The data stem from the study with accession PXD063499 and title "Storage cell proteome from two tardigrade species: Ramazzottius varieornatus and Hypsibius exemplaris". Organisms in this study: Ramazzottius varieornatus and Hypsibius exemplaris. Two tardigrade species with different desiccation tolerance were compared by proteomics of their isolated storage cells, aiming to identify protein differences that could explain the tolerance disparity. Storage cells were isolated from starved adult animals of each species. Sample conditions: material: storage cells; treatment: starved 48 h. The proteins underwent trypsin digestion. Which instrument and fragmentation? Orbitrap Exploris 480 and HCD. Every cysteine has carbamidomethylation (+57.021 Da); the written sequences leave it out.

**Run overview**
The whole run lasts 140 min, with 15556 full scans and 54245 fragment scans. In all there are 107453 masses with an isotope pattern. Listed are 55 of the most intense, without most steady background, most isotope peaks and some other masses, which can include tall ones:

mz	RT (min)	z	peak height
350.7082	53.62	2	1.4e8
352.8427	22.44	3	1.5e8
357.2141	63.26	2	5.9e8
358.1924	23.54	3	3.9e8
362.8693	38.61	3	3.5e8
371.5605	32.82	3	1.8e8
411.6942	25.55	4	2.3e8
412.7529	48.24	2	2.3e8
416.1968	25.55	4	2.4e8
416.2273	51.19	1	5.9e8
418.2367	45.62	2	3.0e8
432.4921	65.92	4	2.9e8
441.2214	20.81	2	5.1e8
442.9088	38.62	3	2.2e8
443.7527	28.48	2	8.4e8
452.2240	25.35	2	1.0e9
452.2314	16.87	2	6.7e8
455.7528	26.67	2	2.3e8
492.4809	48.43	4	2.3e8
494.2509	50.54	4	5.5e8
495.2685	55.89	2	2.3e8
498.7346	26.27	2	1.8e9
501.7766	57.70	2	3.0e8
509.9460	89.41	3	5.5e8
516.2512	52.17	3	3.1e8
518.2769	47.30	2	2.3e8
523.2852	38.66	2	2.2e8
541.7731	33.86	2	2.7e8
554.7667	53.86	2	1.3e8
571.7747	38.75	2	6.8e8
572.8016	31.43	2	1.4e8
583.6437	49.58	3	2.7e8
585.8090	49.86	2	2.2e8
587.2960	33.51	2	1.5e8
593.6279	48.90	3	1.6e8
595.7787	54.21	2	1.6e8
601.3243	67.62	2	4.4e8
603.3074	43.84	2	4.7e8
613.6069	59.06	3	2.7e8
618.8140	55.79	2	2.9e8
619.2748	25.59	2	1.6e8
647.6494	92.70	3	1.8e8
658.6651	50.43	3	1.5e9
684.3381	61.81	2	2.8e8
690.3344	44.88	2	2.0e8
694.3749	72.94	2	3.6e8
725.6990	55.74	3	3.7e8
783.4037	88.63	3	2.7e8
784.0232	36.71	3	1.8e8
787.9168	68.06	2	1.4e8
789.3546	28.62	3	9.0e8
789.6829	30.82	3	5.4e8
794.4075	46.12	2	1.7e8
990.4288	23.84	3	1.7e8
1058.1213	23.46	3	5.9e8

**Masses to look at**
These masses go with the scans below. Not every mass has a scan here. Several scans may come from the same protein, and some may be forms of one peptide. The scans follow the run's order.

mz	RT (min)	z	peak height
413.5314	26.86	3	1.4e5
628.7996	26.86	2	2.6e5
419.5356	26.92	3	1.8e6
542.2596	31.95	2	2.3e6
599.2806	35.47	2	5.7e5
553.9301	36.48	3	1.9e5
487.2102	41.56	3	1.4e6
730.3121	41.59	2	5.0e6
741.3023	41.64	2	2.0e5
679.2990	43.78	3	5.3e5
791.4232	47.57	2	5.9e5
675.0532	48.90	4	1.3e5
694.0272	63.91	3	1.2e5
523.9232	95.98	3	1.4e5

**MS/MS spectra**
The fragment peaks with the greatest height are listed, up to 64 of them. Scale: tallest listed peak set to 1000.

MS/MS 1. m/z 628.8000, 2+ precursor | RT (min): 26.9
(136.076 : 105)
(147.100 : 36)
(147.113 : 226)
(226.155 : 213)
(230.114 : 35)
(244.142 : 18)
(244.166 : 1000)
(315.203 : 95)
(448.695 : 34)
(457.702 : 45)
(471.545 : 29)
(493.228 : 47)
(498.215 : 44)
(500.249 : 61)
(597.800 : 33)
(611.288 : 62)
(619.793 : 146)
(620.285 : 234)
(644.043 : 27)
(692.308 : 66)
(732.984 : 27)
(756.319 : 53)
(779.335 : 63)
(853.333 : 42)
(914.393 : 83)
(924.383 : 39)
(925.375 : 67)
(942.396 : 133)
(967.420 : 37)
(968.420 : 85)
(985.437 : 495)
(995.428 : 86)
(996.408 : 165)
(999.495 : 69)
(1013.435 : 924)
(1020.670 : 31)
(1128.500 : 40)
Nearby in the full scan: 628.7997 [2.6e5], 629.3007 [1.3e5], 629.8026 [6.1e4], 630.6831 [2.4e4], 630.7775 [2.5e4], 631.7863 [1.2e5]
Putative IDs:
  QEYRDSYAPK | 99%
Source protein: Uncharacterized protein (RvY_17139-4, A0A1D1W1J5)
Peak labels: {"y2": 244.166, "b8": 1013.435, "a8": 985.437, "prec-NH3^2+": 620.285, "y1": 147.113, "y2-H2O": 226.155, "b8-NH3": 996.408, "prec-H2O^2+": 619.793, "b7": 942.396, "immonium Y": 136.076, "y3": 315.203, "b8-H2O": 995.428, "y8": 999.495, "b7-NH3": 925.375, "b5": 692.308, "b6": 779.335, "y8^2+": 500.249, "b8-H2O^2+": 498.215, "b7-H2O": 924.383, "a2": 230.114}

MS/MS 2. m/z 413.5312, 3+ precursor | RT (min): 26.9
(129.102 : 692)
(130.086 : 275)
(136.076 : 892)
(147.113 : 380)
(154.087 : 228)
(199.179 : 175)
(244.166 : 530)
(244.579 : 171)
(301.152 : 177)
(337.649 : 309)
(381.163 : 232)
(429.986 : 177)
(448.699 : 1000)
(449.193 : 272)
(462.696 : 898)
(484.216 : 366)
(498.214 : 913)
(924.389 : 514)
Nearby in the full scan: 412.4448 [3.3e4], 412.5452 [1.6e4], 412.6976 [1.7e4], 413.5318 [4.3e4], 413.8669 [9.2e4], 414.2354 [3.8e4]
Putative IDs:
  QE(-18.01)YRDSYAPK | 35%
  QEYRD(-18.01)SYAPK | 35%
  QEYRDS(-18.01)YAPK | 15%
The peaks do not settle the modification site.
Source protein: Uncharacterized protein (RvY_17139-4, A0A1D1W1J5)
Peak labels (top candidate): {"b8^2+": 498.214, "b7^2+": 462.696, "immonium Y": 136.076, "y1-H2O": 129.102, "y2": 244.166, "b7": 924.389, "y1": 147.113, "b5^2+": 337.649, "y1-NH3": 130.086, "b6^2+": 381.163}

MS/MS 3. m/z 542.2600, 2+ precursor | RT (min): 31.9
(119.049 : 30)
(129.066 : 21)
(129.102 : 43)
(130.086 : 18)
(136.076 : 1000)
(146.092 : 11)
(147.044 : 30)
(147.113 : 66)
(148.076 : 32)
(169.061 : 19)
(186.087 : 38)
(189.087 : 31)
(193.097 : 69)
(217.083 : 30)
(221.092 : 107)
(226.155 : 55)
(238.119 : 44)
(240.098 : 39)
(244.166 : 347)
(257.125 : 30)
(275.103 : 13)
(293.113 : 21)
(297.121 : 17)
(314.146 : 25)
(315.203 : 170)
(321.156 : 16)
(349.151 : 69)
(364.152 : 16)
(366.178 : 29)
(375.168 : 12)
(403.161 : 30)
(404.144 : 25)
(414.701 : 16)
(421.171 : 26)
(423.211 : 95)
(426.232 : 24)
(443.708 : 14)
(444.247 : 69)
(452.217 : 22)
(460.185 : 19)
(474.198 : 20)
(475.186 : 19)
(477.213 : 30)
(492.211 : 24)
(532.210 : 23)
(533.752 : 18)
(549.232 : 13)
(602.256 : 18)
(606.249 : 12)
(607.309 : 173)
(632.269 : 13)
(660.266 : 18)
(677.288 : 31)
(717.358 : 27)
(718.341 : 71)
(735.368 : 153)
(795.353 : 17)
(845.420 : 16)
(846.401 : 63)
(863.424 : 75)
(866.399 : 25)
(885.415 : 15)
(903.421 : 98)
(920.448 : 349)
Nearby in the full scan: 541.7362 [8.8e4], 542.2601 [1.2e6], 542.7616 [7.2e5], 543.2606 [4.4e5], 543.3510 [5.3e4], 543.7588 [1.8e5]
Putative IDs:
  YGQQYEAPK | 99%
Source protein: Uncharacterized protein (RvY_17139-4, A0A1D1W1J5)
Peak labels: {"immonium Y": 136.076, "y8": 920.448, "y2": 244.166, "y5": 607.309, "y3": 315.203, "y6": 735.368, "b2": 221.092, "y8-NH3": 903.421, "y7-H2O^2+": 423.211, "y7": 863.424, "y6-NH3": 718.341, "b3": 349.151, "a2": 193.097, "y4": 444.247, "y1": 147.113, "y7-NH3": 846.401, "y2-H2O": 226.155, "y1-H2O": 129.102, "internal GQ": 186.087, "b4": 477.213, "internal QYE-H2O": 403.161, "internal QQ": 257.125, "y6-H2O": 717.358, "internal QYE": 421.171, "internal GQQ": 314.146, "y4-H2O": 426.232, "internal QYEA": 492.211, "y8-NH3^2+": 452.217, "internal YE": 293.113, "b4-NH3": 460.185, "y1-NH3": 130.086, "a3": 321.156, "y7-H2O": 845.420, "internal YEA": 364.152, "internal YE-H2O": 275.103, "internal QQYE": 549.232}

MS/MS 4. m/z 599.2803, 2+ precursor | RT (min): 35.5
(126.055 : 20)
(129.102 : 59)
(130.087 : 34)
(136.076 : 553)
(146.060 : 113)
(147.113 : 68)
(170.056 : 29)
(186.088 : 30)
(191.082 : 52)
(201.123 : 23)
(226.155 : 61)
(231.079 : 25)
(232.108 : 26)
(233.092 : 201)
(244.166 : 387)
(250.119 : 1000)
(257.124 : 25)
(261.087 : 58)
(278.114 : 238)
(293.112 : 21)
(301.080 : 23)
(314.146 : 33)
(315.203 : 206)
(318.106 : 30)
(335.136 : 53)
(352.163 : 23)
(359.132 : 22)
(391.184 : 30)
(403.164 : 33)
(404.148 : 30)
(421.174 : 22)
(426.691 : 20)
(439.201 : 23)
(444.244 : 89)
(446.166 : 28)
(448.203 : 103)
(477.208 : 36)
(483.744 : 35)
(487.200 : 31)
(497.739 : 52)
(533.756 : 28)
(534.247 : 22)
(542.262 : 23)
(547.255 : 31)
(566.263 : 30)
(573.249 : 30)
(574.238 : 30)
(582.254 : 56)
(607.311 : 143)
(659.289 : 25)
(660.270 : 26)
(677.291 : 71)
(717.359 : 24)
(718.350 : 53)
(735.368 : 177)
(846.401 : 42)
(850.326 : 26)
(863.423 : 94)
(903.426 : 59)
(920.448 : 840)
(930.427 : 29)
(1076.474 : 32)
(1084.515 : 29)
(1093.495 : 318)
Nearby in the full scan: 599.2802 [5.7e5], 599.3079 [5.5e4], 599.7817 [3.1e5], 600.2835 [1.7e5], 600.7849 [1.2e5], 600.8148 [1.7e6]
Against scan 3, the neutral mass is about 114.04 Da heavier. Shared peaks include that scan's y1, y2, y3, y4, y5, y6, y7 and y8. Shifted by that mass: scan 3's b2 to 335.136 (b3 here).
Putative IDs:
  NYGQQYEAPK | 99%
Source protein: Uncharacterized protein (RvY_17139-4, A0A1D1W1J5)
Peak labels: {"a2": 250.119, "y8": 920.448, "immonium Y": 136.076, "y2": 244.166, "b2": 278.114, "y3": 315.203, "y6": 735.368, "y5": 607.311, "y7": 863.423, "y4": 444.244, "y1": 147.113, "y2-H2O": 226.155, "y8-NH3": 903.426, "y1-H2O": 129.102, "b2-NH3": 261.087, "b3": 335.136, "y7-NH3": 846.401, "internal YGQQ": 477.208, "y1-NH3": 130.087, "internal GQQ": 314.146, "internal QYE-H2O": 403.164, "internal GQ": 186.088, "b3-NH3": 318.106, "b4-NH3": 446.166, "internal QQ": 257.124, "y6-H2O": 717.359, "y9^2+": 542.262, "internal QYE": 421.174, "internal YE": 293.112}

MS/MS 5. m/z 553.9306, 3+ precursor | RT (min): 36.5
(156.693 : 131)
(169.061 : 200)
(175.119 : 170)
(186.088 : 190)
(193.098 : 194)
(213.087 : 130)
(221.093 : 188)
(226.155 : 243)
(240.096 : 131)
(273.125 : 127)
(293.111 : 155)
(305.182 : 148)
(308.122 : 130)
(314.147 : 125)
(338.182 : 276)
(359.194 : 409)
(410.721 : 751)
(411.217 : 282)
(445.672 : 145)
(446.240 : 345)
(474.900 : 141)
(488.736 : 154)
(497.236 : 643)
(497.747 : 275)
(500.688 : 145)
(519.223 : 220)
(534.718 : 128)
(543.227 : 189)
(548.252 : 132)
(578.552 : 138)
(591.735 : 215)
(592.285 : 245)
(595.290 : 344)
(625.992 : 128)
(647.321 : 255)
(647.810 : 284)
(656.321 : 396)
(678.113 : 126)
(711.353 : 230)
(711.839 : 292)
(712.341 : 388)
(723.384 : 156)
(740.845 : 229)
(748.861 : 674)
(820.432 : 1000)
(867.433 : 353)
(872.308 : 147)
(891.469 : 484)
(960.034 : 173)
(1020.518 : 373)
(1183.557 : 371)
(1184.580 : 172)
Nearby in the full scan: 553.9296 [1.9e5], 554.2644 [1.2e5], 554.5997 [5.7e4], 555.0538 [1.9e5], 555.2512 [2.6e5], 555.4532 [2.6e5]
Relative to scan 3, this peptide measures about 576.26 Da heavier. The peaks in common include that scan's b2. Shifted by that mass: scan 3's y1 to 723.384 (y5 here), y2 to 820.432 (y6 here), y3 to 891.469 (y7 here), y4 to 1020.518 (y8 here).
Putative IDs:
  YGQQYEAPKQEYR | 99%
Source protein: Uncharacterized protein (RvY_17139-4, A0A1D1W1J5)
Peak labels: {"y6": 820.432, "y6^2+": 410.721, "y12^2+": 748.861, "y7": 891.469, "y10^2+": 656.321, "y11-NH3^2+ iso1": 712.341, "y8": 1020.518, "y7^2+": 446.240, "y4": 595.290, "y11-NH3^2+": 711.839, "y10-NH3^2+": 647.810, "y2": 338.182, "y10-H2O^2+": 647.321, "y9^2+": 592.285, "internal PK": 226.155, "y11-H2O^2+": 711.353, "a2": 193.098, "internal GQ": 186.088, "b2": 221.093, "y1": 175.119, "y5": 723.384, "prec-NH3^3+": 548.252, "internal GQQ": 314.147}

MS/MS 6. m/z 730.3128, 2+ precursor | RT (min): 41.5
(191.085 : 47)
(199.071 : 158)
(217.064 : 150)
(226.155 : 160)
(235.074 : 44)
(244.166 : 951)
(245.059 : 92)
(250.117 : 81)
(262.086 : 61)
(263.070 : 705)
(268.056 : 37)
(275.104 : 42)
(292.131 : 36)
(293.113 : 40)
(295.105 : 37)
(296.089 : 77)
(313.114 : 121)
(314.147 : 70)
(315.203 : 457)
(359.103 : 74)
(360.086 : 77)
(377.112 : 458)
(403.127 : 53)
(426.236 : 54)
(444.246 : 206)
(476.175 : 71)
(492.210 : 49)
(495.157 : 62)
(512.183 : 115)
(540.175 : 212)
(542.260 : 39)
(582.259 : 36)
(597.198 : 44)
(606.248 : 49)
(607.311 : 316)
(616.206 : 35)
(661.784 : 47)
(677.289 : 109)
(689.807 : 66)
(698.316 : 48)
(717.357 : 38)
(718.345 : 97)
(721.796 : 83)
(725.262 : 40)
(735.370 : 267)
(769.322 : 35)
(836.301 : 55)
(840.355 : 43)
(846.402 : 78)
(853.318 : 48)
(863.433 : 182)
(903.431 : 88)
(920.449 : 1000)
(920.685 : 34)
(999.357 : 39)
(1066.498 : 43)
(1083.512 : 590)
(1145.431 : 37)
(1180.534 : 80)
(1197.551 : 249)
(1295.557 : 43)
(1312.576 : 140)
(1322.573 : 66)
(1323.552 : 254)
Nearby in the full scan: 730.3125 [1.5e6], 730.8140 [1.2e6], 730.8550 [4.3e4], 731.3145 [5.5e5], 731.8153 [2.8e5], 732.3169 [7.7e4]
Relative to scan 4, this peptide measures about 262.07 Da heavier. Recurring here: scan 4's y2, y3, y4, y5, y6, y7, y8 and y9^2+. Moved by the same mass: that scan's b2 to 540.175 (b4 here), b3 to 597.198 (b5 here).
Putative IDs:
  M(+15.99)DNYGQQYEAPK | 99%
Source protein: Uncharacterized protein (RvY_17139-4, A0A1D1W1J5)
Peak labels: {"y8": 920.449, "y2": 244.166, "b2": 263.070, "y9": 1083.512, "b3": 377.112, "y3": 315.203, "y5": 607.311, "y6": 735.370, "y10": 1197.551, "b4": 540.175, "y4": 444.246, "y7": 863.433, "y2-H2O": 226.155, "b2-CH4SO": 199.071, "y11": 1312.576, "b3-CH4SO": 313.114, "a4": 512.183, "y6-NH3": 718.345, "b2-H2O": 245.059, "y8-NH3": 903.431, "prec-NH3^2+": 721.796, "y10-NH3": 1180.534, "y7-NH3": 846.402, "b3-NH3": 360.086, "b3-H2O": 359.103, "b4-CH4SO": 476.175, "internal GQQ": 314.147, "b7-NH3": 836.301, "y4-H2O": 426.236, "internal QYEA": 492.210, "prec-CH4SO^2+": 698.316, "b7": 853.318, "b5": 597.198, "a2": 235.074, "y11-NH3": 1295.557, "y9-NH3": 1066.498, "internal YE-H2O": 275.104, "b6": 725.262, "internal YE": 293.113, "y9^2+": 542.260, "b8-NH3": 999.357, "y6-H2O": 717.357, "b9": 1145.431, "internal QY": 292.131}

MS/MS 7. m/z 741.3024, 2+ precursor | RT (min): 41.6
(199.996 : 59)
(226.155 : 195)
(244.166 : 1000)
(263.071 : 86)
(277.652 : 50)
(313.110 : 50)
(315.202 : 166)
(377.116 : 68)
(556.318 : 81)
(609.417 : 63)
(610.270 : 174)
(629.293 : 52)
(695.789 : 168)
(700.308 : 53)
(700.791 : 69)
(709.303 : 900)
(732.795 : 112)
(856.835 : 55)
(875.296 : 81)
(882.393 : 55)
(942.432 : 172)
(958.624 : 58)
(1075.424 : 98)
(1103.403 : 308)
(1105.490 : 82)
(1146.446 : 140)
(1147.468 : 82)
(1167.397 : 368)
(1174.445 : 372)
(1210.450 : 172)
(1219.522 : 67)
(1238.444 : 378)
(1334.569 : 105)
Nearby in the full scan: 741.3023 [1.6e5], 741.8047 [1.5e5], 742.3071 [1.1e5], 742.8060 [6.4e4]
Compared with scan 6, this peptide measures about 21.98 Da heavier. The peaks in common include scan 6's b2, b3, y2 and y3. Moved by the same mass: scan 6's b9 to 1167.397, y5 to 629.293, y8 to 942.432, y9 to 1105.490, y10 to 1219.522.
Putative IDs:
  M(+15.99)DNYGQQYEAPK + a sodium ion in place of a proton (+21.982 Da) (site open) | 90%
Source protein: Uncharacterized protein (RvY_17139-4, A0A1D1W1J5)
Peak labels: {"y2": 244.166, "prec-CH4SO^2+": 709.303, "b10": 1238.444, "b10-CH4SO": 1174.445, "b9": 1167.397, "b9-CH4SO": 1103.403, "y2-H2O": 226.155, "y10^2+": 610.270, "a10": 1210.450, "y8": 942.432, "y3": 315.202, "prec-NH3^2+": 732.795, "y11": 1334.569, "b2": 263.071, "y9": 1105.490, "b3": 377.116, "y10": 1219.522, "y5": 629.293}

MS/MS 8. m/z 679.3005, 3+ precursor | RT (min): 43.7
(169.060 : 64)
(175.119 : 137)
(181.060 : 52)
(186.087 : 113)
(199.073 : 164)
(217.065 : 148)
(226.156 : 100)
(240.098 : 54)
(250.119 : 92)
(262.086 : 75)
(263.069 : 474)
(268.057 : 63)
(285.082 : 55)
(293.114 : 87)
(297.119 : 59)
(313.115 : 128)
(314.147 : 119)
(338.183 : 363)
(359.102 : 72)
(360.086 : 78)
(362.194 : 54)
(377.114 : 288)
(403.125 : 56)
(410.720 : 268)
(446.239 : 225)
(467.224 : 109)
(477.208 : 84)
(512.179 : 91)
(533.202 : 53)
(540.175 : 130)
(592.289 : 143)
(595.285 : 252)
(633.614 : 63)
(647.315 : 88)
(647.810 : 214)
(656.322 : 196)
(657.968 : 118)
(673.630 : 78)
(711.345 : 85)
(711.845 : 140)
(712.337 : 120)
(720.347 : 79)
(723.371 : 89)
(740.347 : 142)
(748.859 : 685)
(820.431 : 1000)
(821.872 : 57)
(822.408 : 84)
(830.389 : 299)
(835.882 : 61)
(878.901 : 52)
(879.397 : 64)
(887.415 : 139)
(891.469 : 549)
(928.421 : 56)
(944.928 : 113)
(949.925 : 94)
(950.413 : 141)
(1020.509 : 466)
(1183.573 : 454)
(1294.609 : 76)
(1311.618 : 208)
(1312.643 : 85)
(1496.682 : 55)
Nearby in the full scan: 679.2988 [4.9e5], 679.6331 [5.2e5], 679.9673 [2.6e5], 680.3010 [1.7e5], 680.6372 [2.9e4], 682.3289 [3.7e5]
Relative to scan 6, this peptide measures about 576.27 Da heavier. Recurring here: that scan's b2, b3 and b4. Moved by the same mass: scan 6's y2 to 820.431 (y6 here), y3 to 891.469 (y7 here), y4 to 1020.509 (y8 here), y5 to 1183.573 (y9 here), y6 to 1311.618 (y10 here).
Putative IDs:
  M(+15.99)DNYGQQYEAPKQEYR | 99%
Source protein: Uncharacterized protein (RvY_17139-4, A0A1D1W1J5)
Peak labels: {"y6": 820.431, "y12^2+": 748.859, "y7": 891.469, "b2": 263.069, "y8": 1020.509, "y9": 1183.573, "y2": 338.183, "y13^2+": 830.389, "b3": 377.114, "y6^2+": 410.720, "y4": 595.285, "y7^2+": 446.239, "y10-NH3^2+": 647.810, "y10": 1311.618, "y10^2+": 656.322, "b2-CH4SO": 199.073, "y9^2+": 592.289, "y12-NH3^2+": 740.347, "y11-NH3^2+": 711.845, "y14^2+": 887.415, "y1": 175.119, "b4": 540.175, "b3-CH4SO": 313.115, "internal GQQ": 314.147, "prec-CH4SO^3+": 657.968, "internal GQ": 186.087, "y15^2+": 944.928, "y3": 467.224, "internal PK": 226.156, "a4": 512.179, "y5": 723.371, "y10-H2O^2+": 647.315, "internal YE": 293.114, "y11-H2O^2+": 711.345, "internal YGQQ": 477.208, "y11^2+": 720.347, "prec-NH3^3+": 673.630, "b3-NH3": 360.086, "y10-NH3": 1294.609, "b3-H2O": 359.102, "y14-NH3^2+ iso1": 879.397, "y13-NH3^2+": 821.872, "y5^2+": 362.194, "b5-CH4SO": 533.202, "y14-NH3^2+": 878.901}

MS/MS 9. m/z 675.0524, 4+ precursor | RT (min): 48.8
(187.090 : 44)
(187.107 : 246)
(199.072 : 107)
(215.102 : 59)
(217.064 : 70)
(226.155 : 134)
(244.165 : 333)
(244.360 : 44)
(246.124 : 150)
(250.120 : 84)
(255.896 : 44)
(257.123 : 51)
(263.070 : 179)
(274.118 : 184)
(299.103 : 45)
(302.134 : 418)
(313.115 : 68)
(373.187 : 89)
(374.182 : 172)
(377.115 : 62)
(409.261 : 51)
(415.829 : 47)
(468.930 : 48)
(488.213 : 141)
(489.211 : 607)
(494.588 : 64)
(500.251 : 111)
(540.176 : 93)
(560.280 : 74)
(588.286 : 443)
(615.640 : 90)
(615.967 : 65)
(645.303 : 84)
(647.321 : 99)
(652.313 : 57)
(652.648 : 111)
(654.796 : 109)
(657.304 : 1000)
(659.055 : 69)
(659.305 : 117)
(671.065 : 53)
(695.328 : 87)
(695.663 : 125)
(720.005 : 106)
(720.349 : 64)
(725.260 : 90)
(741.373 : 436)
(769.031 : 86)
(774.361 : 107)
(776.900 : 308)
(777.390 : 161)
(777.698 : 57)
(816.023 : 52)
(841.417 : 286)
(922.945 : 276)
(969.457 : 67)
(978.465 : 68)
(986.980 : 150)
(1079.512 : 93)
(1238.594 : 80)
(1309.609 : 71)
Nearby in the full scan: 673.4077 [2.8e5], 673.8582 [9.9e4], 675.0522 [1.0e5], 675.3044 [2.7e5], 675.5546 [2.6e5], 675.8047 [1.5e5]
Compared with scan 8, the neutral mass is about 661.30 Da heavier. The peaks in common include that scan's b2, b3 and b4. Shifted by that mass, divided by the ion's charge: that scan's y6^2+ to 741.373 (y12^2+ here), y7^2+ to 776.900 (y13^2+ here), y9^2+ to 922.945 (y15^2+ here), y10^2+ to 986.980 (y16^2+ here), y12^2+ to 1079.512 (y18^2+ here).
Putative IDs:
  M(+15.99)DNYGQQYEAPKQEYRDSYAPK | 90%
Source protein: Uncharacterized protein (RvY_17139-4, A0A1D1W1J5)
Peak labels: {"y12^2+": 741.373, "y2": 244.165, "y13^2+": 776.900, "y14^2+": 841.417, "y15^2+": 922.945, "b2": 263.070, "y16^2+": 986.980, "y2-H2O": 226.155, "prec-CH4SO^4+ iso1": 659.305, "y8^2+": 500.251, "b2-CH4SO": 199.072, "y19^3+": 774.361, "y18^3+": 720.005, "y18^2+": 1079.512, "b4": 540.176, "y15^3+": 615.640, "b6": 725.260, "y10-H2O": 1238.594, "prec-CH4SO^4+": 659.055, "y16-NH3^2+": 978.465, "b3-CH4SO": 313.115, "y12^3+": 494.588, "b3": 377.115}

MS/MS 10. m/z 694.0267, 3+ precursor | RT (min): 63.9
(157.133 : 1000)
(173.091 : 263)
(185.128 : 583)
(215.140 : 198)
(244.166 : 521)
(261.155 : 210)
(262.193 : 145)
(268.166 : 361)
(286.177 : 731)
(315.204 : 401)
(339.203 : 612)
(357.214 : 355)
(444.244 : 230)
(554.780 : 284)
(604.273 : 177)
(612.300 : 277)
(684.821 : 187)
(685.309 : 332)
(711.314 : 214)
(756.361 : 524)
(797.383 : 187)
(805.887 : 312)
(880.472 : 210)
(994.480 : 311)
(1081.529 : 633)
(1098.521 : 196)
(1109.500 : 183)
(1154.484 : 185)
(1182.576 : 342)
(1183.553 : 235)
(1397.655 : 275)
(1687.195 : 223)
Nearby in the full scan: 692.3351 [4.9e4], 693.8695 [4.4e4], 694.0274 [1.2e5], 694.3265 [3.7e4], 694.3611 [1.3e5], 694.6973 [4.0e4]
Putative IDs:
  ALTALVNGSATSNDAHLEAPK | 99%
Source protein: Mannosyl-oligosaccharide glucosidase (RvY_08513-1, A0A1D1VBP4)
Peak labels: {"a2": 157.133, "b3": 286.177, "y10": 1081.529, "b4-H2O": 339.203, "b2": 185.128, "y15^2+": 756.361, "y2": 244.166, "y3": 315.204, "b3-H2O": 268.166, "b4": 357.214, "y11": 1182.576, "y16^2+": 805.887, "y9": 994.480, "y14": 1397.655, "internal TA": 173.091, "y4": 444.244, "internal LT": 215.140, "y16-NH3^2+": 797.383}

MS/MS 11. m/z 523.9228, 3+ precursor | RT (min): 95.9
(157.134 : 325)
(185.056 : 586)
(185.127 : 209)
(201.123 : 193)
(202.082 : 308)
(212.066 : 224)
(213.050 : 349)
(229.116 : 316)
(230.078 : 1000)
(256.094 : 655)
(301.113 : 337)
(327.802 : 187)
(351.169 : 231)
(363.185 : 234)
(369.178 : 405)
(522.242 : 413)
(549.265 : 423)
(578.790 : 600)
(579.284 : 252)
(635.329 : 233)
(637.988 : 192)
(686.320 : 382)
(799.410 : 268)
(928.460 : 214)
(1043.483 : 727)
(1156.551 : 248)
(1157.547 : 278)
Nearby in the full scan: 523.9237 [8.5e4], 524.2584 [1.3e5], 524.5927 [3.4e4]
Putative IDs:
  DNALLDELHWSEK | 99%
Source protein: Mannosyl-oligosaccharide glucosidase (RvY_08513-1, A0A1D1VBP4)
Peak labels: {"b2": 230.078, "y8": 1043.483, "y9^2+": 578.790, "y4": 549.265, "y8^2+": 522.242, "y5": 686.320, "b2-NH3": 213.050, "b3": 301.113, "internal AL-CO": 157.134, "internal LD": 229.116, "a2": 202.082, "y9 iso1": 1157.547, "y6": 799.410, "y9": 1156.551, "y3": 363.185, "y10^2+": 635.329, "b2-H2O": 212.066, "y7": 928.460, "internal AL": 185.127, "internal LD-CO": 201.123}

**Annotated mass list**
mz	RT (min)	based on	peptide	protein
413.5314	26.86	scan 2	QE(-18.01)YRDSYAPK (site uncertain)	Uncharacterized protein (A0A1D1W1J5)
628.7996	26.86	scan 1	QEYRDSYAPK	Uncharacterized protein (A0A1D1W1J5)
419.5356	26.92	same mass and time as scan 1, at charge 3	QEYRDSYAPK	Uncharacterized protein (A0A1D1W1J5)
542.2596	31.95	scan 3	YGQQYEAPK	Uncharacterized protein (A0A1D1W1J5)
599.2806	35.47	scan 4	NYGQQYEAPK	Uncharacterized protein (A0A1D1W1J5)
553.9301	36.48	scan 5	YGQQYEAPKQEYR	Uncharacterized protein (A0A1D1W1J5)
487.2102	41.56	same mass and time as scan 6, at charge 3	M(+15.99)DNYGQQYEAPK	Uncharacterized protein (A0A1D1W1J5)
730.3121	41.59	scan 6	M(+15.99)DNYGQQYEAPK	Uncharacterized protein (A0A1D1W1J5)
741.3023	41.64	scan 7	M(+15.99)DNYGQQYEAPK + a sodium ion in place of a proton (+21.982 Da) (site open)	Uncharacterized protein (A0A1D1W1J5)
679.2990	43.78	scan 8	M(+15.99)DNYGQQYEAPKQEYR	Uncharacterized protein (A0A1D1W1J5)
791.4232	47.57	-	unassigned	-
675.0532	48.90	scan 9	M(+15.99)DNYGQQYEAPKQEYRDSYAPK	Uncharacterized protein (A0A1D1W1J5)
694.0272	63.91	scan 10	ALTALVNGSATSNDAHLEAPK	Mannosyl-oligosaccharide glucosidase (A0A1D1VBP4)
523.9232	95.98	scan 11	DNALLDELHWSEK	Mannosyl-oligosaccharide glucosidase (A0A1D1VBP4)

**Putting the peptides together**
- Scans 1, 2, 3, 4, 5, 6, 7, 8 and 9: 7 peptides of Uncharacterized protein (RvY_17139-4, A0A1D1W1J5). These scans cover residues 177-198 of its 239 residues.
- Scans 10 and 11: 2 peptides of Mannosyl-oligosaccharide glucosidase (RvY_08513-1, A0A1D1VBP4). These scans cover residues 23-43 and 643-655 of its 853 residues.